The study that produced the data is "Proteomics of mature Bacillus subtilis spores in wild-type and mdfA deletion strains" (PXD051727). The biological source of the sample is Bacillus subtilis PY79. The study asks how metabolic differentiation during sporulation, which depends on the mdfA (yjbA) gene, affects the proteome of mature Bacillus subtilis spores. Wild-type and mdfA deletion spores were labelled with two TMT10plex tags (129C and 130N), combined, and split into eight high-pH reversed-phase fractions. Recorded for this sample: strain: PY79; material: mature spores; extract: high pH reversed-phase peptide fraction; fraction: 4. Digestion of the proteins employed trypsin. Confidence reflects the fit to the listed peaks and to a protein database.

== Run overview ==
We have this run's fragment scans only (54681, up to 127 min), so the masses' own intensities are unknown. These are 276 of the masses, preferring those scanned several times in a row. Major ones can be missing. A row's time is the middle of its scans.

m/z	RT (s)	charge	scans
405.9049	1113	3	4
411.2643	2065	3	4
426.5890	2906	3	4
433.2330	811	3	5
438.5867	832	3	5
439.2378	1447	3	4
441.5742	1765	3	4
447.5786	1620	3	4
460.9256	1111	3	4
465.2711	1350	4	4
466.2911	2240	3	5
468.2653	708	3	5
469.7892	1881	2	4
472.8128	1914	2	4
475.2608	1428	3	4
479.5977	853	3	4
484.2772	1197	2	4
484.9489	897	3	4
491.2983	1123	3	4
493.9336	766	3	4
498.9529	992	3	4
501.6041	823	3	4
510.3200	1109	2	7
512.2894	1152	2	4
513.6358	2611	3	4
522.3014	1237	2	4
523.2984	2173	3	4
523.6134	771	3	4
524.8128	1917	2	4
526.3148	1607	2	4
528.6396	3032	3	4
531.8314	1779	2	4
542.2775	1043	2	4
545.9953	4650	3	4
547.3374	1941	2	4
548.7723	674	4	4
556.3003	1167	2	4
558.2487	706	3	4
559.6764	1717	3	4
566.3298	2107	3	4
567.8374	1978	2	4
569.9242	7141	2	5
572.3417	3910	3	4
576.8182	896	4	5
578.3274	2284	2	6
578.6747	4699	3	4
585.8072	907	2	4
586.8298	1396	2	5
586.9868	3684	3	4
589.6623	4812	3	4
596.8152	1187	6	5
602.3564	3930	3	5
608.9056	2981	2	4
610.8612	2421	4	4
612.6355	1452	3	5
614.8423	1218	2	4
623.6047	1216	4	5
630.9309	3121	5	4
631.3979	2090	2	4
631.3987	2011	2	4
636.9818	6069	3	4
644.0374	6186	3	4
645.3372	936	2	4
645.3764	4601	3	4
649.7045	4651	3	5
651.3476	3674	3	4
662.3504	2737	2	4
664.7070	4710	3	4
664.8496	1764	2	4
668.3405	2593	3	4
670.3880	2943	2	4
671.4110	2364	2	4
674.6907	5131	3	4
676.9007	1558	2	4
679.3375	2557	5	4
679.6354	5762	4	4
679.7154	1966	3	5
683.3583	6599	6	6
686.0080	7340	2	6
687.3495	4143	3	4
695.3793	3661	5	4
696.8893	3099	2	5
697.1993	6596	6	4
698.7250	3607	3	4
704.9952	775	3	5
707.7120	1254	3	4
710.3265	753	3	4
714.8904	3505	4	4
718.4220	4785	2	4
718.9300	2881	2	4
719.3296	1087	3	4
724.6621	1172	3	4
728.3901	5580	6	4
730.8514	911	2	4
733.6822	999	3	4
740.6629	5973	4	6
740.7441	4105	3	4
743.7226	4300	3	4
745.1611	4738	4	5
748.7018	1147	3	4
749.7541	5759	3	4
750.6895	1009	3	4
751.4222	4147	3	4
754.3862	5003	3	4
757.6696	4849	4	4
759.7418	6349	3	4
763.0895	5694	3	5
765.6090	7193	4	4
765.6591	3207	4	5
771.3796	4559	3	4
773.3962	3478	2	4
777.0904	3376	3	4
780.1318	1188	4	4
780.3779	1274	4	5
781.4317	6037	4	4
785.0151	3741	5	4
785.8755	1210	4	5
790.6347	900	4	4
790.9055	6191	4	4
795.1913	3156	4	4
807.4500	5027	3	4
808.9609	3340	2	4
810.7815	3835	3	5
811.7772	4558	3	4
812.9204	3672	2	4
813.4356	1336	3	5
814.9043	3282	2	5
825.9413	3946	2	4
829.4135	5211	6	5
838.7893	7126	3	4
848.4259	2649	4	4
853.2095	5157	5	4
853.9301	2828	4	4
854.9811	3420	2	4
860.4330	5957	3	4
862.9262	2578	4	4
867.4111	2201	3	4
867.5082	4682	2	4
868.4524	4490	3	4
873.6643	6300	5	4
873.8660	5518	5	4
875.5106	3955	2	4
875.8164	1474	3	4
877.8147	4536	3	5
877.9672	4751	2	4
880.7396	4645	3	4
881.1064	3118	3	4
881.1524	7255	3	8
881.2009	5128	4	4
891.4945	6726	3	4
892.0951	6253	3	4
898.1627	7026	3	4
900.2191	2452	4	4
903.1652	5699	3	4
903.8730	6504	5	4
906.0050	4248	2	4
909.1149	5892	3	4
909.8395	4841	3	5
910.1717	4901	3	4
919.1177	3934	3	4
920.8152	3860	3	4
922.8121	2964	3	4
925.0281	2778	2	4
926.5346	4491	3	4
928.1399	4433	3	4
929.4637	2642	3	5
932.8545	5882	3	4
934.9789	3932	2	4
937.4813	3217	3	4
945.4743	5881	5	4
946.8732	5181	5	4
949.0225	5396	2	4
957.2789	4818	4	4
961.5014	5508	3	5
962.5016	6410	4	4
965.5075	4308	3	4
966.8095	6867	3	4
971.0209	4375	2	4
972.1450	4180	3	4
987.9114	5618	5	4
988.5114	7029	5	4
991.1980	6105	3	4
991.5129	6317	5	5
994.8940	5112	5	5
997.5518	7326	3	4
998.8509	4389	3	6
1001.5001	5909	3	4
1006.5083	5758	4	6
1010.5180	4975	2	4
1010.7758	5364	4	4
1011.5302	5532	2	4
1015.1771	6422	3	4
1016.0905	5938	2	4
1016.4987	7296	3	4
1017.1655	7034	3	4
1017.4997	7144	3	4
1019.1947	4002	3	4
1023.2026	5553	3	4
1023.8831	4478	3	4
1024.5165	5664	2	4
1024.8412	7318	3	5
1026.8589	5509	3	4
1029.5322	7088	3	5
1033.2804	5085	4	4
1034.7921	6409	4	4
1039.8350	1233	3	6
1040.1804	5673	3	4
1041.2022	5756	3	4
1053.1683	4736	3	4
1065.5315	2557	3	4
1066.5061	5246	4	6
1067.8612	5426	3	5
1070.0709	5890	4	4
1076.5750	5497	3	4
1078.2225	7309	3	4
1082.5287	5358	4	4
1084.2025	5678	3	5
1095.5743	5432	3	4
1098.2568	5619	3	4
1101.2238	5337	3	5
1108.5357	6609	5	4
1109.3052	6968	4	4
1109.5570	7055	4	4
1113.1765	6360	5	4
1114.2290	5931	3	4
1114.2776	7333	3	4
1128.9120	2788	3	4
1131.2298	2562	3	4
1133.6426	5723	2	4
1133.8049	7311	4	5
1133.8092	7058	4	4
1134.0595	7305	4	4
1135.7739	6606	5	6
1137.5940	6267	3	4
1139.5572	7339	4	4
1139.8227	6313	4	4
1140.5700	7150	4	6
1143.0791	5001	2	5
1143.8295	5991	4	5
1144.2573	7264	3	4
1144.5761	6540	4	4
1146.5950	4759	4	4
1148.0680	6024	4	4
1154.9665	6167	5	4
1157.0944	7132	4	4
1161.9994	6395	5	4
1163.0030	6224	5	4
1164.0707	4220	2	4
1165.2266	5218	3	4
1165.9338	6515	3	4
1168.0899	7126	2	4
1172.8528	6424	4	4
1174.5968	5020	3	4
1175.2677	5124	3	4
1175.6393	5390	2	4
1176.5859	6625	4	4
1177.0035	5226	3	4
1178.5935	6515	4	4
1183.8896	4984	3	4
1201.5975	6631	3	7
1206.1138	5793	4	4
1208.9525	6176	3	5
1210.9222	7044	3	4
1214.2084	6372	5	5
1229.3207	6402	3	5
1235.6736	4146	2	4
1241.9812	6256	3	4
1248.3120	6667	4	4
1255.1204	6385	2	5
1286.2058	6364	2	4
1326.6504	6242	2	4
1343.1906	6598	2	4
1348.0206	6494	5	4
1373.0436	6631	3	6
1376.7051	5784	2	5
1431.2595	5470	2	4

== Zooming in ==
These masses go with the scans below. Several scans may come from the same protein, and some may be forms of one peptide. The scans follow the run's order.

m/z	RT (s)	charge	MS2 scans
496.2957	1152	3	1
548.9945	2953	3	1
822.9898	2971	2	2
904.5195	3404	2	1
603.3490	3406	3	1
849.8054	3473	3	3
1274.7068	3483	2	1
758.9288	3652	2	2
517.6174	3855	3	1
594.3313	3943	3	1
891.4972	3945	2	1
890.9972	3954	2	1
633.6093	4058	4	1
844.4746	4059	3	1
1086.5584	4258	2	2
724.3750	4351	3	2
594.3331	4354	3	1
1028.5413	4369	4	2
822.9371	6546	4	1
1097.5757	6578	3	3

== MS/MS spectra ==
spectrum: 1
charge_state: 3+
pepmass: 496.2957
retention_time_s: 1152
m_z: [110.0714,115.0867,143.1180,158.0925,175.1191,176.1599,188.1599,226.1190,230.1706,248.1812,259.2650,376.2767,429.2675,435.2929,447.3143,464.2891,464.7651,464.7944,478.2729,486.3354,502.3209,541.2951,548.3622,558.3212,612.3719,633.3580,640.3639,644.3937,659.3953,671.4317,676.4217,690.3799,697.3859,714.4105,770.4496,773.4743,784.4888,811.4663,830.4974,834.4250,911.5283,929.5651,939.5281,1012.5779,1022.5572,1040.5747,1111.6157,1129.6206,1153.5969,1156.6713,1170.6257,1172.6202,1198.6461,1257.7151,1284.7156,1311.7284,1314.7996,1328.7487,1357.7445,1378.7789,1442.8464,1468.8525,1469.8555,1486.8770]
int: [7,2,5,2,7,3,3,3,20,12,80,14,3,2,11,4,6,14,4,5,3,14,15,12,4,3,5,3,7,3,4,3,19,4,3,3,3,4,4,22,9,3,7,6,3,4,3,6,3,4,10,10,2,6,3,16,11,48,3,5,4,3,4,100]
Annotation:
| m/z | ion |
|---|---|
| 376.2767 | y1 +K[+229.1629] |
| 447.3143 | y2 +A |
| 548.3622 | y3 +T |
| 676.4217 | y4 +Q |
| 773.4743 | y5 +P |
| 830.4974 | y6 +G |
| 929.5651 | y7 +V |
| 558.3212 | b3 +[+229.1629]-GRD |
| 714.4105 | b5 +VG |
| 811.4663 | b6 +P |
| 939.5281 | b7 +Q |
| 1040.5747 | b8 +T |
| 1111.6157 | b9 +A |
| 659.3953 | y4-NH3 |
| 541.2951 | b3-NH3 |
| 640.3639 | b4-NH3 |
| 697.3859 | b5-NH3 |
| 1022.5572 | b8-H2O |
| 911.5283 | a7 |
| 1012.5779 | a8 |
| 1486.8770 | parent |
| 230.1706 | whole tag |
Proposed peptide: [+229.1629]-GRDVGPQTAK[+229.1629] (99%)

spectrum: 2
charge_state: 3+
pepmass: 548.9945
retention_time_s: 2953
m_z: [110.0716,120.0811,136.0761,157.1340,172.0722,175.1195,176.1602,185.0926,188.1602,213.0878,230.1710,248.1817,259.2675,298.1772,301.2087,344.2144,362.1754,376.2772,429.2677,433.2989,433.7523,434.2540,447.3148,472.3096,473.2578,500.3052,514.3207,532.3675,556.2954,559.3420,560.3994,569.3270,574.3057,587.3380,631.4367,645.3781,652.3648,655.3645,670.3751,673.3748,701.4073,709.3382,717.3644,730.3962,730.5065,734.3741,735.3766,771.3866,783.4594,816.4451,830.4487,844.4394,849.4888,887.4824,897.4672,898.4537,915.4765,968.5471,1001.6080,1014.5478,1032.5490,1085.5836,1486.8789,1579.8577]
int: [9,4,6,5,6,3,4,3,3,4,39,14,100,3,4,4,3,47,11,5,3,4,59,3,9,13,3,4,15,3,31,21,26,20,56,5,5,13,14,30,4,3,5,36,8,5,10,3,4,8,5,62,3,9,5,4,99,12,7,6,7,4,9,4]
Annotation:
| m/z | ion |
|---|---|
| 376.2772 | y1 +K[+229.1629] |
| 447.3148 | y2 +A |
| 560.3994 | y3 +L |
| 631.4367 | y4 +A |
| 730.5065 | y5 +V |
| 344.2144 | b1 +[+229.1629]-N |
| 473.2578 | b2 +E |
| 574.3057 | b3 +T |
| 673.3748 | b4 +V |
| 730.3962 | b5 +G |
| 844.4394 | b6 +N |
| 915.4765 | b7 +A |
| 1014.5478 | b8 +V |
| 1085.5836 | b9 +A |
| 556.2954 | b3-H2O |
| 655.3645 | b4-H2O |
| 897.4672 | b7-H2O |
| 898.4537 | b7-NH3 |
| 645.3781 | a4 |
| 816.4451 | a6 |
| 887.4824 | a7 |
| 172.0722 | internal GN |
| 230.1710 | whole tag |
Proposed peptide: [+229.1629]-NETVGNAVALAK[+229.1629] (99%)

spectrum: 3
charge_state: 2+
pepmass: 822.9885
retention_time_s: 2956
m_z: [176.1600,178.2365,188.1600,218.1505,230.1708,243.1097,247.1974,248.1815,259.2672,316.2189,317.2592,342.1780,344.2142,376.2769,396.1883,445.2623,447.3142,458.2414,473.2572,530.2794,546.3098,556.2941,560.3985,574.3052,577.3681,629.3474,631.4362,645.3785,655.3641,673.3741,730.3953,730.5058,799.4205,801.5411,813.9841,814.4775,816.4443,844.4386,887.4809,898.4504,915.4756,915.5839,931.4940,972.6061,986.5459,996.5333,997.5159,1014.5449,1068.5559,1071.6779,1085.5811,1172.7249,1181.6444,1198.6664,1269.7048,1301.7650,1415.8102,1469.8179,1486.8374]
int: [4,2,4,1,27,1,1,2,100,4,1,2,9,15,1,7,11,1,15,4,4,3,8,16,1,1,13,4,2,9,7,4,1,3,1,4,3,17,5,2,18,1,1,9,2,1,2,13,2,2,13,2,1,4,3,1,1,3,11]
Same neutral mass as scan 2, at another charge and at about the same time. Recurring here: scan 2's b7, b8, b9, y1, y2, y3, y4 and y5.
Annotation:
| m/z | ion |
|---|---|
| 376.2769 | y1 +K[+229.1629] |
| 447.3142 | y2 +A |
| 560.3985 | y3 +L |
| 631.4362 | y4 +A |
| 730.5058 | y5 +V |
| 801.5411 | y6 +A |
| 915.5839 | y7 +N |
| 972.6061 | y8 +G |
| 1071.6779 | y9 +V |
| 1172.7249 | y10 +T |
| 1301.7650 | y11 +E |
| 344.2142 | b1 +[+229.1629]-N |
| 473.2572 | b2 +E |
| 574.3052 | b3 +T |
| 673.3741 | b4 +V |
| 730.3953 | b5 +G |
| 844.4386 | b6 +N |
| 915.4756 | b7 +A |
| 1014.5449 | b8 +V |
| 1085.5811 | b9 +A |
| 1198.6664 | b10 +L |
| 1269.7048 | b11 +A |
| 556.2941 | b3-H2O |
| 655.3641 | b4-H2O |
| 898.4504 | b7-NH3 |
| 996.5333 | b8-H2O |
| 997.5159 | b8-NH3 |
| 1068.5559 | b9-NH3 |
| 1181.6444 | b10-NH3 |
| 316.2189 | a1 |
| 445.2623 | a2 |
| 546.3098 | a3 |
| 645.3785 | a4 |
| 816.4443 | a6 |
| 887.4809 | a7 |
| 986.5459 | a8 |
| 813.9841 | parent-H2O²⁺ |
| 814.4775 | parent-NH3²⁺ |
| 243.1097 | internal GNA |
| 342.1780 | internal VGNA |
| 230.1708 | whole tag |
Proposed peptide: [+229.1629]-NETVGNAVALAK[+229.1629] (99%)

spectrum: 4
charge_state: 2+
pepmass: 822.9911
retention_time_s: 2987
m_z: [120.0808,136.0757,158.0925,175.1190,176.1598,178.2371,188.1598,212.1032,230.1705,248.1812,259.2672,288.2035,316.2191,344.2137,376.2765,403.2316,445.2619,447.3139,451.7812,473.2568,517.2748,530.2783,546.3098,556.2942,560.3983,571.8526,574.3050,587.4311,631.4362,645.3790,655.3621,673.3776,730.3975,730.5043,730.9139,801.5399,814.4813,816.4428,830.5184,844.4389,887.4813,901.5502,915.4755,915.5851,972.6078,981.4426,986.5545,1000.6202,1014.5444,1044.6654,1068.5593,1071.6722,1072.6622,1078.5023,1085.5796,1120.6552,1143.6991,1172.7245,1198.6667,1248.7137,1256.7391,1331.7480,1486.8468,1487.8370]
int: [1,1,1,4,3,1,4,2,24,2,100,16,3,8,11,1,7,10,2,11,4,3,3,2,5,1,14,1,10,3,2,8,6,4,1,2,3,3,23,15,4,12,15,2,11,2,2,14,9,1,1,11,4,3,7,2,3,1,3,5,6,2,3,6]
Same precursor as scan 3. Recurring here: that scan's y3, y4, y5, y6, y7, y8, y9 and y10.
Annotation:
| m/z | ion |
|---|---|
| 376.2765 | y1 +K[+229.1629] |
| 447.3139 | y2 +A |
| 560.3983 | y3 +L |
| 631.4362 | y4 +A |
| 730.5043 | y5 +V |
| 801.5399 | y6 +A |
| 915.5851 | y7 +N |
| 972.6078 | y8 +G |
| 1071.6722 | y9 +V |
| 1172.7245 | y10 +T |
| 344.2137 | b1 +[+229.1629]-N |
| 473.2568 | b2 +E |
| 574.3050 | b3 +T |
| 673.3776 | b4 +V |
| 730.3975 | b5 +G |
| 844.4389 | b6 +N |
| 915.4755 | b7 +A |
| 1014.5444 | b8 +V |
| 1085.5796 | b9 +A |
| 1198.6667 | b10 +L |
| 556.2942 | b3-H2O |
| 655.3621 | b4-H2O |
| 1068.5593 | b9-NH3 |
| 316.2191 | a1 |
| 445.2619 | a2 |
| 546.3098 | a3 |
| 645.3790 | a4 |
| 816.4428 | a6 |
| 887.4813 | a7 |
| 986.5545 | a8 |
| 814.4813 | parent-NH3²⁺ |
| 230.1705 | whole tag |
Proposed peptide: [+229.1629]-NETVGNAVALAK[+229.1629] (99%)

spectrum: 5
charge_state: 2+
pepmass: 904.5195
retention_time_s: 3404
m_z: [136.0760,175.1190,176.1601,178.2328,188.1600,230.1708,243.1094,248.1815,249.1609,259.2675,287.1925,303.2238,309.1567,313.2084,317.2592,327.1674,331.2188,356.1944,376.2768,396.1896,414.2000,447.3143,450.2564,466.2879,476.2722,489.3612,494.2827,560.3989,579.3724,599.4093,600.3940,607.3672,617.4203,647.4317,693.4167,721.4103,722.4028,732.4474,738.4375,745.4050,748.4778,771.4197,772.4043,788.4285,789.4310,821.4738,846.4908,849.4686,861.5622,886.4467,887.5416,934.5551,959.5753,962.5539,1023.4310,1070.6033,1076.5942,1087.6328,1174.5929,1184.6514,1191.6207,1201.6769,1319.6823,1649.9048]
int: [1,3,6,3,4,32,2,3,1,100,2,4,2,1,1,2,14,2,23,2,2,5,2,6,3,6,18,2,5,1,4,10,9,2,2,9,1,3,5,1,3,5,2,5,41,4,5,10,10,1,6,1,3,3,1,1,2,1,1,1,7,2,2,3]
Annotation:
| m/z | ion |
|---|---|
| 376.2768 | y1 +K[+229.1629] |
| 489.3612 | y2 +I |
| 617.4203 | y3 +Q |
| 732.4474 | y4 +D |
| 846.4908 | y5 +N |
| 959.5753 | y6 +L |
| 1087.6328 | y7 +Q |
| 1201.6769 | y8 +N |
| 331.2188 | b1 +[+229.1629]-T |
| 494.2827 | b2 +Y |
| 607.3672 | b3 +I |
| 721.4103 | b4 +N |
| 849.4686 | b5 +Q |
| 962.5539 | b6 +L |
| 1076.5942 | b7 +N |
| 1191.6207 | b8 +D |
| 1319.6823 | b9 +Q |
| 599.4093 | y3-H2O |
| 600.3940 | y3-NH3 |
| 1070.6033 | y7-NH3 |
| 1184.6514 | y8-NH3 |
| 476.2722 | b2-H2O |
| 1174.5929 | b8-NH3 |
| 303.2238 | a1 |
| 466.2879 | a2 |
| 579.3724 | a3 |
| 693.4167 | a4 |
| 821.4738 | a5 |
| 934.5551 | a6 |
| 356.1944 | internal INQ |
| 136.0760 | imm Y |
| 230.1708 | whole tag |
Proposed peptide: [+229.1629]-TYINQLNDQIK[+229.1629] (99%)

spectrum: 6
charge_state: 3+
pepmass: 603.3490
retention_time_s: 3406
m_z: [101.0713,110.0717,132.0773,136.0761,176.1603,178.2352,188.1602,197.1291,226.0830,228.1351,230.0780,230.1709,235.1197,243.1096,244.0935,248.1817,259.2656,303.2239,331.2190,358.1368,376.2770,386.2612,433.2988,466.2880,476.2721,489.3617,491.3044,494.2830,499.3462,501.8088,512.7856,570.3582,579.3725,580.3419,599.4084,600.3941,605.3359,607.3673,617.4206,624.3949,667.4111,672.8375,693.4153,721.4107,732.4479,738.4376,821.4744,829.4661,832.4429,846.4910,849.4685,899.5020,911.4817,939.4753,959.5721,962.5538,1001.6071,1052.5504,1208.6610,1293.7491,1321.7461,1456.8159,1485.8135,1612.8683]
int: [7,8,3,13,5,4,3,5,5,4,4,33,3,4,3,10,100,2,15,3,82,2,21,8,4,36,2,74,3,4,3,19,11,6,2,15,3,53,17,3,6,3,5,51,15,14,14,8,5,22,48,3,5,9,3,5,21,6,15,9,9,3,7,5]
Same neutral mass as scan 5, at another charge and at about the same time. The peaks in common include that scan's b5, b6, y1, y2, y3, y4, y5 and y6.
Annotation:
| m/z | ion |
|---|---|
| 376.2770 | y1 +K[+229.1629] |
| 489.3617 | y2 +I |
| 617.4206 | y3 +Q |
| 732.4479 | y4 +D |
| 846.4910 | y5 +N |
| 959.5721 | y6 +L |
| 331.2190 | b1 +[+229.1629]-T |
| 494.2830 | b2 +Y |
| 607.3673 | b3 +I |
| 721.4107 | b4 +N |
| 849.4685 | b5 +Q |
| 962.5538 | b6 +L |
| 599.4084 | y3-H2O |
| 600.3941 | y3-NH3 |
| 829.4661 | y5-NH3 |
| 476.2721 | b2-H2O |
| 832.4429 | b5-NH3 |
| 303.2239 | a1 |
| 466.2880 | a2 |
| 579.3725 | a3 |
| 693.4153 | a4 |
| 821.4744 | a5 |
| 228.1351 | internal IN |
| 230.0780 | internal ND |
| 243.1096 | internal NQ |
| 244.0935 | internal DQ |
| 358.1368 | internal NDQ |
| 101.0713 | imm Q |
| 136.0761 | imm Y |
| 230.1709 | whole tag |
Proposed peptide: [+229.1629]-TYINQLNDQIK[+229.1629] (99%)

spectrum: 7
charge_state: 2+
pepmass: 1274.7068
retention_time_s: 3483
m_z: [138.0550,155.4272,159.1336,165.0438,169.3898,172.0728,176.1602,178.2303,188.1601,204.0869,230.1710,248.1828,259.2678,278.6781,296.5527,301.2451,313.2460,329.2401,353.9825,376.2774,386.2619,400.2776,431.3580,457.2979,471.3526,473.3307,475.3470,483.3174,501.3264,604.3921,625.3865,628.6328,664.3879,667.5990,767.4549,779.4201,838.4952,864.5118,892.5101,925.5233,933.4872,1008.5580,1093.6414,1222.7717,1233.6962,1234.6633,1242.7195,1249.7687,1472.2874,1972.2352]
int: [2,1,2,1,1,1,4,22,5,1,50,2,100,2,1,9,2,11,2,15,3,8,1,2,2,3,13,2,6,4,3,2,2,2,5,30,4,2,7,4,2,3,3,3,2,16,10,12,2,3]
Annotation:
| m/z | ion |
|---|---|
| 376.2774 | y1 +K[+229.1629] |
| 475.3470 | y2 +V |
| 604.3921 | y3 +E |
| 767.4549 | y4 +Y |
| 838.4952 | y5 +A |
| 925.5233 | y6 +S |
| 329.2401 | b1 +[+229.1629]-V |
| 400.2776 | b2 +A |
| 501.3264 | b3 +T |
| 664.3879 | b4 +Y |
| 779.4201 | b5 +D |
| 892.5101 | b6 +L |
| 1249.7687 | b7 +K[+229.1629] |
| 1008.5580 | y7-CH4SO |
| 1234.6633 | y9-CH4SO |
| 483.3174 | b3-H2O |
| 301.2451 | a1 |
| 473.3307 | a3 |
| 864.5118 | a6 |
| 230.1710 | whole tag |
Proposed peptide: [+229.1629]-VATYDLK[+229.1629]PEM[+15.9949]SAYEVK[+229.1629] with an M+1 precursor (99%)

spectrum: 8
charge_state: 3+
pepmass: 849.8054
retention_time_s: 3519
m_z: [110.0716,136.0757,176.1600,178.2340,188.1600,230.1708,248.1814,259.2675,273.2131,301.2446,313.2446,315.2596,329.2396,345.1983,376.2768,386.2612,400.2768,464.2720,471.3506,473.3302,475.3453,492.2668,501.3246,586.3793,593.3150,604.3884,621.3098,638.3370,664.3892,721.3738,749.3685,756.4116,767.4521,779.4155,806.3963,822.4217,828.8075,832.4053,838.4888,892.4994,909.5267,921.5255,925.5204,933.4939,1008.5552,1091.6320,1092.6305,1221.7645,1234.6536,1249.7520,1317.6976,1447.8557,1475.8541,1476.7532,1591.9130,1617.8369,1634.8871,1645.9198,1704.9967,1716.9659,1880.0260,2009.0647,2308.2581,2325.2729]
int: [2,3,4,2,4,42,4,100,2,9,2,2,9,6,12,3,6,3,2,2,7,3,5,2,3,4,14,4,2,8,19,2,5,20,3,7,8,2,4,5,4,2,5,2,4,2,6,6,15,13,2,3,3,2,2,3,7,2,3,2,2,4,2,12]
Annotation:
| m/z | ion |
|---|---|
| 376.2768 | y1 +K[+229.1629] |
| 475.3453 | y2 +V |
| 604.3884 | y3 +E |
| 767.4521 | y4 +Y |
| 838.4888 | y5 +A |
| 925.5204 | y6 +S |
| 329.2396 | b1 +[+229.1629]-V |
| 400.2768 | b2 +A |
| 501.3246 | b3 +T |
| 664.3892 | b4 +Y |
| 779.4155 | b5 +D |
| 892.4994 | b6 +L |
| 1249.7520 | b7 +K[+229.1629] |
| 1475.8541 | b9 +PE |
| 586.3793 | y3-H2O |
| 1008.5552 | y7-CH4SO |
| 1234.6536 | y9-CH4SO |
| 1591.9130 | y10-CH4SO |
| 1704.9967 | y11-CH4SO |
| 1645.9198 | b11-CH4SO |
| 1716.9659 | b12-CH4SO |
| 1880.0260 | b13-CH4SO |
| 2009.0647 | b14-CH4SO |
| 301.2446 | a1 |
| 473.3302 | a3 |
| 1221.7645 | a7 |
| 1447.8557 | a9 |
| 136.0757 | imm Y |
| 230.1708 | whole tag |
Proposed peptide: [+229.1629]-VATYDLK[+229.1629]PEM[+15.9949]SAYEVK[+229.1629] (99%)

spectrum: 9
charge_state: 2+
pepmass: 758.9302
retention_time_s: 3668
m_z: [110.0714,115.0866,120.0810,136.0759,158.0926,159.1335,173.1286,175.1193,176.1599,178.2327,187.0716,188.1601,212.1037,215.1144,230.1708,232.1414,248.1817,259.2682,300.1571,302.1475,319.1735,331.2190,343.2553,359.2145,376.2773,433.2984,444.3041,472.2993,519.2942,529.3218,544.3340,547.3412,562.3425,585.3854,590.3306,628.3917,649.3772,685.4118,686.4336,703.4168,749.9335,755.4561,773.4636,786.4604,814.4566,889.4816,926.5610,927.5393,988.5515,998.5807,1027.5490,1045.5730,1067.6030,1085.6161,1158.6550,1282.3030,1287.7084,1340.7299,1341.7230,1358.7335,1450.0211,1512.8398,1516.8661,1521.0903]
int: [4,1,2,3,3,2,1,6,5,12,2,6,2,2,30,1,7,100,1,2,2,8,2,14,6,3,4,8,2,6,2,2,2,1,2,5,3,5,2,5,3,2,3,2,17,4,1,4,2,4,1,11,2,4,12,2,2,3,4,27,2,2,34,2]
Annotation:
| m/z | ion |
|---|---|
| 175.1193 | y1 +R |
| 232.1414 | y2 +G |
| 319.1735 | y3 +S |
| 519.2942 | y5 +SI |
| 590.3306 | y6 +A |
| 703.4168 | y7 +I |
| 889.4816 | y9 +GE |
| 988.5515 | y10 +V |
| 1045.5730 | y11 +G |
| 1158.6550 | y12 +I |
| 359.2145 | b1 +[+229.1629]-E |
| 472.2993 | b2 +I |
| 529.3218 | b3 +G |
| 628.3917 | b4 +V |
| 685.4118 | b5 +G |
| 814.4566 | b6 +E |
| 927.5393 | b7 +I |
| 998.5807 | b8 +A |
| 1085.6161 | b9 +S |
| 158.0926 | y1-NH3 |
| 215.1144 | y2-NH3 |
| 302.1475 | y3-NH3 |
| 1027.5490 | y11-H2O |
| 1067.6030 | b9-H2O |
| 331.2190 | a1 |
| 444.3041 | a2 |
| 786.4604 | a6 |
| 749.9335 | parent-H2O²⁺ |
| 1516.8661 | parent |
| 300.1571 | internal GEI |
| 230.1708 | whole tag |
Proposed peptide: [+229.1629]-EIGVGEIASISGR (99%)

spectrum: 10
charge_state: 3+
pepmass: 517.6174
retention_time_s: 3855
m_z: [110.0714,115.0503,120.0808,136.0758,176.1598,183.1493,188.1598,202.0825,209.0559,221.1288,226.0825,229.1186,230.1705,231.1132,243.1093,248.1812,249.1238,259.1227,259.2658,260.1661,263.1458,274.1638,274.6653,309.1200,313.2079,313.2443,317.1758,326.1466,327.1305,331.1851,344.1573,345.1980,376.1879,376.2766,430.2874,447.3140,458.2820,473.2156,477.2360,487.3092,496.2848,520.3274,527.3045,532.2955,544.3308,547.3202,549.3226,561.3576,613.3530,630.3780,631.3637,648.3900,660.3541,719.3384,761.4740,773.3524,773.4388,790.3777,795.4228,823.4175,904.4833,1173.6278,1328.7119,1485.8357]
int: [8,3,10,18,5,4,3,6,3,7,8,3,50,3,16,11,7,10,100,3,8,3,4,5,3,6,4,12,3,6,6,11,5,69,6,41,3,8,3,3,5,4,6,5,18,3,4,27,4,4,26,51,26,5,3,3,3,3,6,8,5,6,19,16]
Annotation:
| m/z | ion |
|---|---|
| 376.2766 | y1 +K[+229.1629] |
| 447.3140 | y2 +A |
| 561.3576 | y3 +N |
| 648.3900 | y4 +S |
| 761.4740 | y5 +I |
| 243.1093 | b2 +NQ |
| 344.1573 | b3 +T |
| 719.3384 | b6 +FLD |
| 790.3777 | b7 +A |
| 430.2874 | y2-NH3 |
| 544.3308 | y3-NH3 |
| 630.3780 | y4-H2O |
| 631.3637 | y4-NH3 |
| 226.0825 | b2-NH3 |
| 326.1466 | b3-H2O |
| 327.1305 | b3-NH3 |
| 473.2156 | b4-H2O |
| 773.3524 | b7-NH3 |
| 202.0825 | internal SN |
| 221.1288 | internal TF-CO |
| 229.1186 | internal LD |
| 231.1132 | internal TF-H2O |
| 249.1238 | internal TF |
| 376.1879 | internal FLD |
| 477.2360 | internal TFLD |
| 120.0808 | imm F |
| 230.1705 | whole tag |
Proposed peptide: NQTFLDAISNAK[+229.1629] (99%)

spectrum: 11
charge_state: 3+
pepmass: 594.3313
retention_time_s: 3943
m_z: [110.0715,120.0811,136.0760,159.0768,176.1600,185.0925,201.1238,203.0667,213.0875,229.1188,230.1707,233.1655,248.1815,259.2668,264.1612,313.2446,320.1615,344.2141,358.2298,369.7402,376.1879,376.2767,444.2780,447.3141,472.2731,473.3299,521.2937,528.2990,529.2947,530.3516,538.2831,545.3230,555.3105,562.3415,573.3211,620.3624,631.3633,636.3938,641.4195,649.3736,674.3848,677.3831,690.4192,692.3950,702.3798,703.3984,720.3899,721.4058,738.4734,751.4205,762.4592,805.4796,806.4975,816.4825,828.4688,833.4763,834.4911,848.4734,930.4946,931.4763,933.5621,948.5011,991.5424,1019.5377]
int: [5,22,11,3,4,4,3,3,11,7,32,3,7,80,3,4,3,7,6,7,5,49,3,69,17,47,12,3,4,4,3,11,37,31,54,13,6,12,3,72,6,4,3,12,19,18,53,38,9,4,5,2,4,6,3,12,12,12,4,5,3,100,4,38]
Annotation:
| m/z | ion |
|---|---|
| 376.2767 | y1 +K[+229.1629] |
| 447.3141 | y2 +A |
| 562.3415 | y3 +N[+0.9840] |
| 649.3736 | y4 +S |
| 762.4592 | y5 +I |
| 344.2141 | b1 +[+229.1629]-N |
| 472.2731 | b2 +Q |
| 573.3211 | b3 +T |
| 720.3899 | b4 +F |
| 833.4763 | b5 +L |
| 948.5011 | b6 +D |
| 1019.5377 | b7 +A |
| 631.3633 | y4-H2O |
| 555.3105 | b3-H2O |
| 702.3798 | b4-H2O |
| 930.4946 | b6-H2O |
| 931.4763 | b6-NH3 |
| 444.2780 | a2 |
| 545.3230 | a3 |
| 692.3950 | a4 |
| 805.4796 | a5 |
| 991.5424 | a7 |
| 201.1238 | internal IS |
| 203.0667 | internal SN[+0.9840] |
| 229.1188 | internal LD |
| 376.1879 | internal FLD |
| 120.0811 | imm F |
| 230.1707 | whole tag |
Proposed peptide: [+229.1629]-NQTFLDAISN[+0.9840]AK[+229.1629] (99%)

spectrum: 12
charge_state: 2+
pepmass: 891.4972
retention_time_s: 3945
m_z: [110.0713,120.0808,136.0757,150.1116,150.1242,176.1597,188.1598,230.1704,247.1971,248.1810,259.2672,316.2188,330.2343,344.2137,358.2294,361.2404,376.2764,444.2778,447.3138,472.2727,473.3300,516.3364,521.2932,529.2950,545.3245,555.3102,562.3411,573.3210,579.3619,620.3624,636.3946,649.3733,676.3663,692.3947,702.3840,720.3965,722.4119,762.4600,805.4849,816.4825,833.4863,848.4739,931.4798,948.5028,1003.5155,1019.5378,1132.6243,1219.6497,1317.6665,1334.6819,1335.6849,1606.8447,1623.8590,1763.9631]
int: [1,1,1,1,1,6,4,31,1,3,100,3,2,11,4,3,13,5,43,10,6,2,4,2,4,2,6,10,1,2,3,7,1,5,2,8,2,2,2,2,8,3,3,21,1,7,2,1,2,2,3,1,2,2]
Annotation:
| m/z | ion |
|---|---|
| 376.2764 | y1 +K[+229.1629] |
| 447.3138 | y2 +A |
| 562.3411 | y3 +N[+0.9840] |
| 649.3733 | y4 +S |
| 762.4600 | y5 +I |
| 344.2137 | b1 +[+229.1629]-N |
| 472.2727 | b2 +Q |
| 573.3210 | b3 +T |
| 720.3965 | b4 +F |
| 948.5028 | b6 +LD |
| 1019.5378 | b7 +A |
| 1132.6243 | b8 +I |
| 1219.6497 | b9 +S |
| 1334.6819 | b10 +N[+0.9840] |
| 555.3102 | b3-H2O |
| 702.3840 | b4-H2O |
| 931.4798 | b6-NH3 |
| 1317.6665 | b10-NH3 |
| 316.2188 | a1 |
| 444.2778 | a2 |
| 545.3245 | a3 |
| 692.3947 | a4 |
| 120.0808 | imm F |
| 230.1704 | whole tag |
| 1335.6849 | b10 isotope |
Proposed peptide: [+229.1629]-NQTFLDAISN[+0.9840]AK[+229.1629] with an M+1 precursor (90%)

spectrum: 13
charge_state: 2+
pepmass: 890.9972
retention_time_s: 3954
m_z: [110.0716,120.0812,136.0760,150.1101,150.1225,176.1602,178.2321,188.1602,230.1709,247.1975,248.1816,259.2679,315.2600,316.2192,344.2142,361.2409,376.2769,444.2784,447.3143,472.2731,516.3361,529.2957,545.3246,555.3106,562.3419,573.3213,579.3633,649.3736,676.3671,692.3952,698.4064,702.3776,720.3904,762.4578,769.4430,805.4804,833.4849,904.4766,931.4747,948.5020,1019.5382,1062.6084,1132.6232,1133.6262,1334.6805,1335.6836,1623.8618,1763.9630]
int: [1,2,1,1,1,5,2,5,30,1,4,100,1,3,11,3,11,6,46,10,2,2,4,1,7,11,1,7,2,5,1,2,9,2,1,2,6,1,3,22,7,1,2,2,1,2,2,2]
The same neutral mass as scan 11, at another charge and at about the same time. Recurring here: that scan's b4, b6, b7, y1, y2, y3, y4 and y5.
Annotation:
| m/z | ion |
|---|---|
| 376.2769 | y1 +K[+229.1629] |
| 447.3143 | y2 +A |
| 562.3419 | y3 +N[+0.9840] |
| 649.3736 | y4 +S |
| 762.4578 | y5 +I |
| 344.2142 | b1 +[+229.1629]-N |
| 472.2731 | b2 +Q |
| 573.3213 | b3 +T |
| 720.3904 | b4 +F |
| 948.5020 | b6 +LD |
| 1019.5382 | b7 +A |
| 1132.6232 | b8 +I |
| 1334.6805 | b10 +SN[+0.9840] |
| 555.3106 | b3-H2O |
| 702.3776 | b4-H2O |
| 931.4747 | b6-NH3 |
| 316.2192 | a1 |
| 444.2784 | a2 |
| 545.3246 | a3 |
| 692.3952 | a4 |
| 120.0812 | imm F |
| 230.1709 | whole tag |
| 1133.6262 | b8 isotope |
Proposed peptide: [+229.1629]-NQTFLDAISN[+0.9840]AK[+229.1629] (99%)

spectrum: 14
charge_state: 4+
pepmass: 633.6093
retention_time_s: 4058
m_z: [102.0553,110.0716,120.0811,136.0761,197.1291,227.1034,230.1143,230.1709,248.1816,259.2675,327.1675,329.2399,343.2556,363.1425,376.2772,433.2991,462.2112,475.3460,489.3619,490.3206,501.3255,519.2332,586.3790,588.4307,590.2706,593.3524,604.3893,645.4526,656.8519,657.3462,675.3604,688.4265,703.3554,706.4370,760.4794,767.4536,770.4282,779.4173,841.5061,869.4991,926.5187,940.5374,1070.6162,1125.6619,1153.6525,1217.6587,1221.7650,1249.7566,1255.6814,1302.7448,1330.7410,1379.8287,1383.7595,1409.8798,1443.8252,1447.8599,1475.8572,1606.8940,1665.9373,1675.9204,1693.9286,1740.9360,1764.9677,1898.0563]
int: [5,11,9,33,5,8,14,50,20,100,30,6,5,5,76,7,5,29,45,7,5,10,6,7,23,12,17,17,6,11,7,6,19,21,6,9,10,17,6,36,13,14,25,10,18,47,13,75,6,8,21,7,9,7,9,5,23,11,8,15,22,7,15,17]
Against scan 8, the neutral mass is about 15.99 Da lighter. The peaks in common include scan 8's b3, b5, b7, b9, y1, y2, y3 and y4.
Annotation:
| m/z | ion |
|---|---|
| 376.2772 | y1 +K[+229.1629] |
| 475.3460 | y2 +V |
| 604.3893 | y3 +E |
| 767.4536 | y4 +Y |
| 329.2399 | b1 +[+229.1629]-V |
| 501.3255 | b3 +AT |
| 779.4173 | b5 +YD |
| 1249.7566 | b7 +LK[+229.1629] |
| 1475.8572 | b9 +PE |
| 1606.8940 | b10 +M |
| 1693.9286 | b11 +S |
| 1764.9677 | b12 +A |
| 586.3790 | y3-H2O |
| 1675.9204 | b11-H2O |
| 1221.7650 | a7 |
| 1447.8599 | a9 |
| 1665.9373 | a11 |
| 102.0553 | imm E |
| 136.0761 | imm Y |
| 230.1709 | whole tag |
Proposed peptide: [+229.1629]-VATYDLK[+229.1629]PEMSAYEVK[+229.1629] (99%)

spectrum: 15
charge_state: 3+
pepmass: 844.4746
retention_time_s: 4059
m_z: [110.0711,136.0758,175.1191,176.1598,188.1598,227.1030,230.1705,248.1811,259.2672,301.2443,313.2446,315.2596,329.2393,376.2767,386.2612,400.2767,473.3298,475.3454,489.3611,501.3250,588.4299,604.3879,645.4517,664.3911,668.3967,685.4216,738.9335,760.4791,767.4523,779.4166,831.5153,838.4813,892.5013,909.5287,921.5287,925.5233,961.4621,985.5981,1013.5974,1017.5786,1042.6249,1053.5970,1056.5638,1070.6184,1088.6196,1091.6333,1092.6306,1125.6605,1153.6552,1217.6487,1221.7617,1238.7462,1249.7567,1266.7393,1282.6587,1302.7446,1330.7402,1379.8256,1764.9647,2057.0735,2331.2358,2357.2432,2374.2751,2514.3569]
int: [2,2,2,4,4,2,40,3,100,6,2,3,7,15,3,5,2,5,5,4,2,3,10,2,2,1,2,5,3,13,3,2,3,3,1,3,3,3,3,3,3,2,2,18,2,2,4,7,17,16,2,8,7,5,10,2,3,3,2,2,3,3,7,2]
Same neutral mass as scan 14, in a different charge state and at about the same time. The peaks in common include that scan's b3, b5, b7, b12, y1, y2, y3 and y4.
Annotation:
| m/z | ion |
|---|---|
| 376.2767 | y1 +K[+229.1629] |
| 475.3454 | y2 +V |
| 604.3879 | y3 +E |
| 767.4523 | y4 +Y |
| 925.5233 | y6 +SA |
| 1056.5638 | y7 +M |
| 1282.6587 | y9 +PE |
| 329.2393 | b1 +[+229.1629]-V |
| 400.2767 | b2 +A |
| 501.3250 | b3 +T |
| 664.3911 | b4 +Y |
| 779.4166 | b5 +D |
| 892.5013 | b6 +L |
| 1249.7567 | b7 +K[+229.1629] |
| 1764.9647 | b12 |
| 2057.0735 | b14 +YE |
| 301.2443 | a1 |
| 473.3298 | a3 |
| 1221.7617 | a7 |
| 136.0758 | imm Y |
| 230.1705 | whole tag |
Proposed peptide: [+229.1629]-VATYDLK[+229.1629]PEMSAYEVK[+229.1629] (99%)

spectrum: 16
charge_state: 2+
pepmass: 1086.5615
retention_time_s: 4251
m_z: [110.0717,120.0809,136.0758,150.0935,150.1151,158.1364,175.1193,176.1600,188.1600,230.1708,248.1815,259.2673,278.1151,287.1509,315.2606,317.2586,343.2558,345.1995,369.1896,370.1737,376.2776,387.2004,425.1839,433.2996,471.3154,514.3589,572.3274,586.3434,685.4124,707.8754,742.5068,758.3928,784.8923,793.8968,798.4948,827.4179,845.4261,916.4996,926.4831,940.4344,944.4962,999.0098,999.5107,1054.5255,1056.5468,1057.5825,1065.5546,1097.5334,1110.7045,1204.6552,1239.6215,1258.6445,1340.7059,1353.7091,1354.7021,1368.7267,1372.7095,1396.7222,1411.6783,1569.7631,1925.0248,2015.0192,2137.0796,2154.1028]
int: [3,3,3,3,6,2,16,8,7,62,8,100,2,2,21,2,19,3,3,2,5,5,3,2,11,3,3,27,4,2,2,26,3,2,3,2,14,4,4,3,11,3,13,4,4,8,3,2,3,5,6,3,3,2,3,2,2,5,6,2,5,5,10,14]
Annotation:
| m/z | ion |
|---|---|
| 175.1193 | y1 +R |
| 387.2004 | y3 +PD |
| 343.2558 | b1 +[+229.1629]-I |
| 471.3154 | b2 +Q |
| 586.3434 | b3 +D |
| 758.3928 | b5 +GD |
| 845.4261 | b6 +S |
| 944.4962 | b7 +V |
| 1057.5825 | b8 +I |
| 1204.6552 | b9 +F |
| 999.0098 | b15²⁺ |
| 369.1896 | y3-H2O |
| 370.1737 | y3-NH3 |
| 1097.5334 | y8-NH3 |
| 1396.7222 | y11-NH3 |
| 784.8923 | y13-NH3²⁺ |
| 827.4179 | b6-H2O |
| 926.4831 | b7-H2O |
| 315.2606 | a1 |
| 916.4996 | a7 |
| 425.1839 | internal FYN |
| 120.0809 | imm F |
| 136.0758 | imm Y |
| 230.1708 | whole tag |
| 999.5107 | b15²⁺ isotope |
Proposed peptide: [+229.1629]-IQDGDSVIFYNFRPDR with an M+1 precursor (99%)

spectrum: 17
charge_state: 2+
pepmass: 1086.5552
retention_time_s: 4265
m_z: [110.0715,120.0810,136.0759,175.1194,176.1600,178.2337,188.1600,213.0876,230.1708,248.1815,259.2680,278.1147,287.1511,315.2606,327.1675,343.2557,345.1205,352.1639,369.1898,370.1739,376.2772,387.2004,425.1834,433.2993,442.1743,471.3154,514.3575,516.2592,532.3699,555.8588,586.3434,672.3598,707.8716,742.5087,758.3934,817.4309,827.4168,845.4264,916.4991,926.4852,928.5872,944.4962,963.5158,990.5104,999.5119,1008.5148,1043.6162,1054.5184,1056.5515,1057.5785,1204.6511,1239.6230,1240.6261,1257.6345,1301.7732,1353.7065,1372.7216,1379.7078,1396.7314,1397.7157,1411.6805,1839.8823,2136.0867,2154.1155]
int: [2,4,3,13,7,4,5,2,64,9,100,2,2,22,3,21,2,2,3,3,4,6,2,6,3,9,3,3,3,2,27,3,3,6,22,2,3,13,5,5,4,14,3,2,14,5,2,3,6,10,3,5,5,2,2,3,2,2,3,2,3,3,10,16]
Annotation:
| m/z | ion |
|---|---|
| 175.1194 | y1 +R |
| 387.2004 | y3 +PD |
| 707.8716 | y11²⁺ |
| 343.2557 | b1 +[+229.1629]-I |
| 471.3154 | b2 +Q |
| 586.3434 | b3 +D |
| 758.3934 | b5 +GD |
| 845.4264 | b6 +S |
| 944.4962 | b7 +V |
| 1057.5785 | b8 +I |
| 1204.6511 | b9 +F |
| 369.1898 | y3-H2O |
| 370.1739 | y3-NH3 |
| 672.3598 | y5-H2O |
| 827.4168 | b6-H2O |
| 926.4852 | b7-H2O |
| 315.2606 | a1 |
| 817.4309 | a6 |
| 916.4991 | a7 |
| 516.2592 | internal N[+0.9840]FRP |
| 120.0810 | imm F |
| 136.0759 | imm Y |
| 230.1708 | whole tag |
Proposed peptide: [+229.1629]-IQDGDSVIFYN[+0.9840]FRPDR (75%); else [+229.1629]-IQDGDSVIFYNFRPDR with an M+1 precursor (10%)
A deamidated peptide is hard to tell from a heavier isotope of the unmodified one.

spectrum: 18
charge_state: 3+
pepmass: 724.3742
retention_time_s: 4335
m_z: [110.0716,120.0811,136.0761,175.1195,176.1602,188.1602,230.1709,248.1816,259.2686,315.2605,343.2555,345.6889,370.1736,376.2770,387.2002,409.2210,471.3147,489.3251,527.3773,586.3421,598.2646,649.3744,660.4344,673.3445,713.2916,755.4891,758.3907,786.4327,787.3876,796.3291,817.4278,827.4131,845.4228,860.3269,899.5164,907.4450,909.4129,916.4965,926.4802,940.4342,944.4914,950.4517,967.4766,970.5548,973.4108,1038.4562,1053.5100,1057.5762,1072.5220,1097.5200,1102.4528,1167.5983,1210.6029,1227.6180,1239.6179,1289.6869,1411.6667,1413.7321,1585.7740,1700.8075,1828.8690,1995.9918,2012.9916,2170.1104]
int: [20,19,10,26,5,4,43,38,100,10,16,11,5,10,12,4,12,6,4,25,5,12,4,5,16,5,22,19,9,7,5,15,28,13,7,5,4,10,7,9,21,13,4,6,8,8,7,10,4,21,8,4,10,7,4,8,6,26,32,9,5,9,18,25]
Annotation:
| m/z | ion |
|---|---|
| 175.1195 | y1 +R |
| 387.2002 | y3 +PD |
| 345.6889 | y5²⁺ +FR |
| 967.4766 | y7 +YN |
| 1413.7321 | y11 |
| 1585.7740 | y13 +GD |
| 1700.8075 | y14 +D |
| 1828.8690 | y15 +Q |
| 343.2555 | b1 +[+229.1629]-I |
| 471.3147 | b2 +Q |
| 586.3421 | b3 +D |
| 758.3907 | b5 +GD |
| 845.4228 | b6 +S |
| 944.4914 | b7 +V |
| 1057.5762 | b8 +I |
| 370.1736 | y3-NH3 |
| 673.3445 | y5-NH3 |
| 787.3876 | y6-NH3 |
| 950.4517 | y7-NH3 |
| 1097.5200 | y8-NH3 |
| 1210.6029 | y9-NH3 |
| 827.4131 | b6-H2O |
| 926.4802 | b7-H2O |
| 315.2605 | a1 |
| 817.4278 | a6 |
| 916.4965 | a7 |
| 120.0811 | imm F |
| 136.0761 | imm Y |
| 230.1709 | whole tag |
Proposed peptide: [+229.1629]-IQDGDSVIFYNFRPDR (99%)

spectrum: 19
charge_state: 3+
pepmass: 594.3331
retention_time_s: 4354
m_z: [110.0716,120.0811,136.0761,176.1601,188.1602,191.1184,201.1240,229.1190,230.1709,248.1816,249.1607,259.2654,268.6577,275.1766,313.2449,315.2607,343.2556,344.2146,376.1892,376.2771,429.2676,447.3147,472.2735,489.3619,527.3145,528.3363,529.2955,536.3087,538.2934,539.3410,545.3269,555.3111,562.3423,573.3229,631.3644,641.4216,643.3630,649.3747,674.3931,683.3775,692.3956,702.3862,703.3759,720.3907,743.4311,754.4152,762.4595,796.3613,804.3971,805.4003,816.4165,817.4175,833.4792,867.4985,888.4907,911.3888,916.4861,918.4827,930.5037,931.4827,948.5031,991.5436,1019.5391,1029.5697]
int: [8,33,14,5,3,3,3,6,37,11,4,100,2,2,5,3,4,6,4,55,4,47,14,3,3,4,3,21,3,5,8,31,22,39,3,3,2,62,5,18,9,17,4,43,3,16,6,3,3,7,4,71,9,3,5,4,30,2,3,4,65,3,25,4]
The same neutral mass as scan 13, in a different charge state, but 7 min later. Shared peaks include scan 13's b4, b6, b7, y1, y2, y3, y4 and y5.
Annotation:
| m/z | ion |
|---|---|
| 376.2771 | y1 +K[+229.1629] |
| 447.3147 | y2 +A |
| 562.3423 | y3 +N[+0.9840] |
| 649.3747 | y4 +S |
| 762.4595 | y5 +I |
| 344.2146 | b1 +[+229.1629]-N |
| 472.2735 | b2 +Q |
| 573.3229 | b3 +T |
| 720.3907 | b4 +F |
| 833.4792 | b5 +L |
| 948.5031 | b6 +D |
| 1019.5391 | b7 +A |
| 631.3644 | y4-H2O |
| 555.3111 | b3-H2O |
| 702.3862 | b4-H2O |
| 931.4827 | b6-NH3 |
| 545.3269 | a3 |
| 692.3956 | a4 |
| 991.5436 | a7 |
| 201.1240 | internal IS |
| 229.1190 | internal LD |
| 376.1892 | internal FLD |
| 120.0811 | imm F |
| 230.1709 | whole tag |
Proposed peptide: [+229.1629]-NQTFLDAISN[+0.9840]AK[+229.1629] (99%)

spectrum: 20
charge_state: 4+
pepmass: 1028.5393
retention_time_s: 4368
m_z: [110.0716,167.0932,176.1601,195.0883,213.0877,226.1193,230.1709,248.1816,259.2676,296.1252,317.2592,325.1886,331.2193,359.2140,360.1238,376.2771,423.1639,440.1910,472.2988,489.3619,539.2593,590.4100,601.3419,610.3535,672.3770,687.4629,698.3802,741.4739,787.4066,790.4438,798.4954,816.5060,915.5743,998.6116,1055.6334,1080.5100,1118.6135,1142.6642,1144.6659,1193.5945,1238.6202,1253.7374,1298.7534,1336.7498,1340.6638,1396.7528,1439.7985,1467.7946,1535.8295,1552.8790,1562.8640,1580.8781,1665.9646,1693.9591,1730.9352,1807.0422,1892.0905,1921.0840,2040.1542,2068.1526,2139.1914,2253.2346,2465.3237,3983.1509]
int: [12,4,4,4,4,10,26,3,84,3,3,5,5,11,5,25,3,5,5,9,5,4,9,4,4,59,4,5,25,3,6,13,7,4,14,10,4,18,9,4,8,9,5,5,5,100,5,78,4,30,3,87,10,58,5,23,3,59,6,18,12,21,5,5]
Annotation:
| m/z | ion |
|---|---|
| 376.2771 | y1 +K[+229.1629] |
| 489.3619 | y2 +I |
| 590.4100 | y3 +T |
| 687.4629 | y4 +P |
| 816.5060 | y5 +E |
| 915.5743 | y6 +V |
| 359.2140 | b1 +[+229.1629]-E |
| 472.2988 | b2 +I |
| 601.3419 | b3 +E |
| 672.3770 | b4 +A |
| 787.4066 | b5 +D |
| 1144.6659 | b6 +K[+229.1629] |
| 1396.7528 | b8 +HD |
| 1467.7946 | b9 +A |
| 1580.8781 | b10 +I |
| 1693.9591 | b11 +I |
| 1807.0422 | b12 +L |
| 1921.0840 | b13 +N |
| 2068.1526 | b14 +F |
| 2139.1914 | b15 +A |
| 2253.2346 | b16 +N |
| 2465.3237 | b18 +PD |
| 798.4954 | y5-H2O |
| 998.6116 | y7-CH4SO |
| 1055.6334 | y8-CH4SO |
| 1142.6642 | y9-CH4SO |
| 1336.7498 | y11-CH4SO |
| 1562.8640 | b10-H2O |
| 1118.6135 | b16-NH3²⁺ |
| 331.2193 | a1 |
| 1439.7985 | a9 |
| 1552.8790 | a10 |
| 1665.9646 | a11 |
| 2040.1542 | a14 |
| 167.0932 | internal GH-CO |
| 195.0883 | internal GH |
| 213.0877 | internal PD |
| 360.1238 | internal PDM[+15.9949] |
| 610.3535 | internal DK[+229.1629]H |
| 110.0716 | imm H |
| 230.1709 | whole tag |
Proposed peptide: [+229.1629]-EIEADK[+229.1629]HDAIILNFANPDM[+15.9949]VGHSGM[+15.9949]VEPTIK[+229.1629] (99%)

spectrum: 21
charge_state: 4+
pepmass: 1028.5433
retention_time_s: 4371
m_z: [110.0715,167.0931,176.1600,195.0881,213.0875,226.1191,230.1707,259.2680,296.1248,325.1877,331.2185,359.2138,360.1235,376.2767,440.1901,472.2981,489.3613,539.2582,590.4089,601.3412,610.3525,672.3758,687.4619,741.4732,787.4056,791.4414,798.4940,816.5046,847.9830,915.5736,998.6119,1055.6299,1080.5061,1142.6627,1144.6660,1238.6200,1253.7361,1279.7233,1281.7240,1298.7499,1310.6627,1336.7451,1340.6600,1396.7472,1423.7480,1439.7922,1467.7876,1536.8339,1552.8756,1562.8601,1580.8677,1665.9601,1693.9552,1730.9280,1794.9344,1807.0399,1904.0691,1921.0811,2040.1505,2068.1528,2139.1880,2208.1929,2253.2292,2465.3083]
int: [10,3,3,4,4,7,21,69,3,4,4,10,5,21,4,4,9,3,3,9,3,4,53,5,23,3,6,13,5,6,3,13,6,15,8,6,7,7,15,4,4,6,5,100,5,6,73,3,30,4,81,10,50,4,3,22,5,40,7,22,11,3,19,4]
Same precursor as scan 20 and at about the same time. Recurring here: scan 20's b16, b18, y1, y2, y3, y4, y5 and y6.
Annotation:
| m/z | ion |
|---|---|
| 376.2767 | y1 +K[+229.1629] |
| 489.3613 | y2 +I |
| 590.4089 | y3 +T |
| 687.4619 | y4 +P |
| 816.5046 | y5 +E |
| 915.5736 | y6 +V |
| 359.2138 | b1 +[+229.1629]-E |
| 472.2981 | b2 +I |
| 601.3412 | b3 +E |
| 672.3758 | b4 +A |
| 787.4056 | b5 +D |
| 1144.6660 | b6 +K[+229.1629] |
| 1281.7240 | b7 +H |
| 1396.7472 | b8 +D |
| 1467.7876 | b9 +A |
| 1580.8677 | b10 +I |
| 1693.9552 | b11 +I |
| 1807.0399 | b12 +L |
| 1921.0811 | b13 +N |
| 2068.1528 | b14 +F |
| 2139.1880 | b15 +A |
| 2253.2292 | b16 +N |
| 2465.3083 | b18 +PD |
| 798.4940 | y5-H2O |
| 998.6119 | y7-CH4SO |
| 1055.6299 | y8-CH4SO |
| 1142.6627 | y9-CH4SO |
| 1279.7233 | y10-CH4SO |
| 1336.7451 | y11-CH4SO |
| 1794.9344 | y15-CH4SO |
| 1562.8601 | b10-H2O |
| 1904.0691 | b13-NH3 |
| 331.2185 | a1 |
| 1253.7361 | a7 |
| 1439.7922 | a9 |
| 1552.8756 | a10 |
| 1665.9601 | a11 |
| 2040.1505 | a14 |
| 167.0931 | internal GH-CO |
| 195.0881 | internal GH |
| 213.0875 | internal PD |
| 360.1235 | internal PDM[+15.9949] |
| 610.3525 | internal DK[+229.1629]H |
| 110.0715 | imm H |
| 230.1707 | whole tag |
Proposed peptide: [+229.1629]-EIEADK[+229.1629]HDAIILNFANPDM[+15.9949]VGHSGM[+15.9949]VEPTIK[+229.1629] (99%)

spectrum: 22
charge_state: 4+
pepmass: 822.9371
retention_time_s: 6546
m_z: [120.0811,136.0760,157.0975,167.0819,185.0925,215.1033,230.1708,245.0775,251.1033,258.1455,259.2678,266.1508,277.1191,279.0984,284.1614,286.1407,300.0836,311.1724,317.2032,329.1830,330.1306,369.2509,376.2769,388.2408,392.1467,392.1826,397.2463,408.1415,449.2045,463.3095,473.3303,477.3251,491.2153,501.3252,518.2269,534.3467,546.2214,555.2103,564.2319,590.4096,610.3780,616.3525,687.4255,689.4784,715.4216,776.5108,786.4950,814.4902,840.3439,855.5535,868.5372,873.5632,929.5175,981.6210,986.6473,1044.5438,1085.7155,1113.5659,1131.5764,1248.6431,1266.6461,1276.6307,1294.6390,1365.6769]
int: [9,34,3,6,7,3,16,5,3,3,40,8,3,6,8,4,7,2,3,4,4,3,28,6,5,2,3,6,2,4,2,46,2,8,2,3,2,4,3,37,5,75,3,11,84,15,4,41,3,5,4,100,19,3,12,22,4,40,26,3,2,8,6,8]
Annotation:
| m/z | ion |
|---|---|
| 376.2769 | y1 +K[+229.1629] |
| 477.3251 | y2 +T |
| 590.4096 | y3 +I |
| 689.4784 | y4 +V |
| 776.5108 | y5 +S |
| 873.5632 | y6 +P |
| 986.6473 | y7 +I |
| 1085.7155 | y8 +V |
| 317.2032 | b1 +[+229.1629]-S |
| 388.2408 | b2 +A |
| 501.3252 | b3 +L |
| 616.3525 | b4 +D |
| 715.4216 | b5 +V |
| 814.4902 | b6 +V |
| 929.5175 | b7 +D |
| 1044.5438 | b8 +D |
| 1131.5764 | b9 +S |
| 1294.6390 | b10 +Y |
| 1365.6769 | b11 +A |
| 855.5535 | y6-H2O |
| 1113.5659 | b9-H2O |
| 1276.6307 | b10-H2O |
| 473.3303 | a3 |
| 687.4255 | a5 |
| 786.4950 | a6 |
| 1266.6461 | a10 |
| 157.0975 | internal PS-CO |
| 167.0819 | internal PS-H2O |
| 185.0925 | internal PS |
| 215.1033 | internal DV |
| 245.0775 | internal DE |
| 251.1033 | internal SY |
| 266.1508 | internal PSV-H2O |
| 277.1191 | internal EF |
| 279.0984 | internal YD |
| 284.1614 | internal PSV |
| 330.1306 | internal VDD |
| 392.1467 | internal DEF |
| 392.1826 | internal IYD |
| 397.2463 | internal VIPS |
| 408.1415 | internal YDE |
| 449.2045 | internal GIYD |
| 491.2153 | internal DEFV |
| 555.2103 | internal YDEF |
| 120.0811 | imm F |
| 136.0760 | imm Y |
| 230.1708 | whole tag |
Proposed peptide: [+229.1629]-SALDVVDDSYANGIYDEFVIPSVITK[+229.1629] (99%)

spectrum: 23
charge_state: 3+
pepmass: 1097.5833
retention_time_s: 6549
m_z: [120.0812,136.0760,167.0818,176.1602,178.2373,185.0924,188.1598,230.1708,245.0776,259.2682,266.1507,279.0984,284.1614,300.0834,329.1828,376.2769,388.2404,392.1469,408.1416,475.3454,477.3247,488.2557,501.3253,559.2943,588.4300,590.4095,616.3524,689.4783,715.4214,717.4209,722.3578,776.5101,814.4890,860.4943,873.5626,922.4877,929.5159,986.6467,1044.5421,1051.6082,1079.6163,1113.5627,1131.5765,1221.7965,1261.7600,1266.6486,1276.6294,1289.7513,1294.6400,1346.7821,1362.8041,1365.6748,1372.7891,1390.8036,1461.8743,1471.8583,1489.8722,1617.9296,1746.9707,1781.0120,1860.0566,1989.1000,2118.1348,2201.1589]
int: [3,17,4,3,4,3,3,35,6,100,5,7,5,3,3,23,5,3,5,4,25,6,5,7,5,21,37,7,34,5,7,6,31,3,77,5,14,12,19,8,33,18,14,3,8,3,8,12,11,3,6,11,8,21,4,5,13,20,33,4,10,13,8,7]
Annotation:
| m/z | ion |
|---|---|
| 376.2769 | y1 +K[+229.1629] |
| 477.3247 | y2 +T |
| 590.4095 | y3 +I |
| 689.4783 | y4 +V |
| 776.5101 | y5 +S |
| 873.5626 | y6 +P |
| 986.6467 | y7 +I |
| 388.2404 | b2 +[+229.1629]-SA |
| 501.3253 | b3 +L |
| 616.3524 | b4 +D |
| 715.4214 | b5 +V |
| 814.4890 | b6 +V |
| 929.5159 | b7 +D |
| 1044.5421 | b8 +D |
| 1131.5765 | b9 +S |
| 1294.6400 | b10 +Y |
| 1365.6748 | b11 +A |
| 1113.5627 | b9-H2O |
| 1276.6294 | b10-H2O |
| 1266.6486 | a10 |
| 167.0818 | internal PS-H2O |
| 185.0924 | internal PS |
| 245.0776 | internal DE |
| 266.1507 | internal PSV-H2O |
| 279.0984 | internal YD |
| 284.1614 | internal PSV |
| 392.1469 | internal DEF |
| 408.1416 | internal YDE |
| 120.0812 | imm F |
| 136.0760 | imm Y |
| 230.1708 | whole tag |
Proposed peptide: [+229.1629]-SALDVVDDSYANGIYDEFVIPSVITK[+229.1629] with an M+2 precursor (85%); else [+229.1629]-SALDVVDDSYAN[+0.9840]GIYDEFVIPSVITK[+229.1629] with an M+1 precursor (15%)
A deamidated peptide is hard to tell from a heavier isotope of the unmodified one.

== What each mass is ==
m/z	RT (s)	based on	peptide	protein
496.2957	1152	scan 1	[+229.1629]-GRDVGPQTAK[+229.1629]	gpmI
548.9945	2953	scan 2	[+229.1629]-NETVGNAVALAK[+229.1629]	gpmI
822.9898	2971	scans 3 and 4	[+229.1629]-NETVGNAVALAK[+229.1629]	gpmI
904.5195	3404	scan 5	[+229.1629]-TYINQLNDQIK[+229.1629]	gpmI
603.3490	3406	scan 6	[+229.1629]-TYINQLNDQIK[+229.1629]	gpmI
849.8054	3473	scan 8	[+229.1629]-VATYDLK[+229.1629]PEM[+15.9949]SAYEVK[+229.1629]	gpmI
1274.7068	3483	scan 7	[+229.1629]-VATYDLK[+229.1629]PEM[+15.9949]SAYEVK[+229.1629] with an M+1 precursor	gpmI
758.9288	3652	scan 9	[+229.1629]-EIGVGEIASISGR	gpmI
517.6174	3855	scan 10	NQTFLDAISNAK[+229.1629]	gpmI
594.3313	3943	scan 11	[+229.1629]-NQTFLDAISN[+0.9840]AK[+229.1629]	gpmI
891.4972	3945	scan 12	[+229.1629]-NQTFLDAISN[+0.9840]AK[+229.1629] with an M+1 precursor	gpmI
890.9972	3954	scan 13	[+229.1629]-NQTFLDAISN[+0.9840]AK[+229.1629]	gpmI
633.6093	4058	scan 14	[+229.1629]-VATYDLK[+229.1629]PEMSAYEVK[+229.1629]	gpmI
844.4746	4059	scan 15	[+229.1629]-VATYDLK[+229.1629]PEMSAYEVK[+229.1629]	gpmI
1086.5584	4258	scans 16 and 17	[+229.1629]-IQDGDSVIFYNFRPDR with an M+1 precursor	gpmI
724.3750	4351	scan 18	[+229.1629]-IQDGDSVIFYNFRPDR	gpmI
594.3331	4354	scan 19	[+229.1629]-NQTFLDAISN[+0.9840]AK[+229.1629]	gpmI
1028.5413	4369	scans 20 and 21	[+229.1629]-EIEADK[+229.1629]HDAIILNFANPDM[+15.9949]VGHSGM[+15.9949]VEPTIK[+229.1629]	gpmI
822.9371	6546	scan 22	[+229.1629]-SALDVVDDSYANGIYDEFVIPSVITK[+229.1629]	gpmI
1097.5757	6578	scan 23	[+229.1629]-SALDVVDDSYANGIYDEFVIPSVITK[+229.1629] with an M+2 precursor	gpmI

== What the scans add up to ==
- Scans 1, 2, 3, 4, 5, 6, 7, 8, 9, 10, 11, 12, 13, 14, 15, 16, 17, 18, 19, 20, 21, 22 and 23: 9 peptides of 2,3-bisphosphoglycerate-independent phosphoglycerate mutase (gpmI, P39773). These scans cover residues 18-29, 94-105, 152-185, 215-240, 249-264, 365-380 and 386-416 of its 511 residues.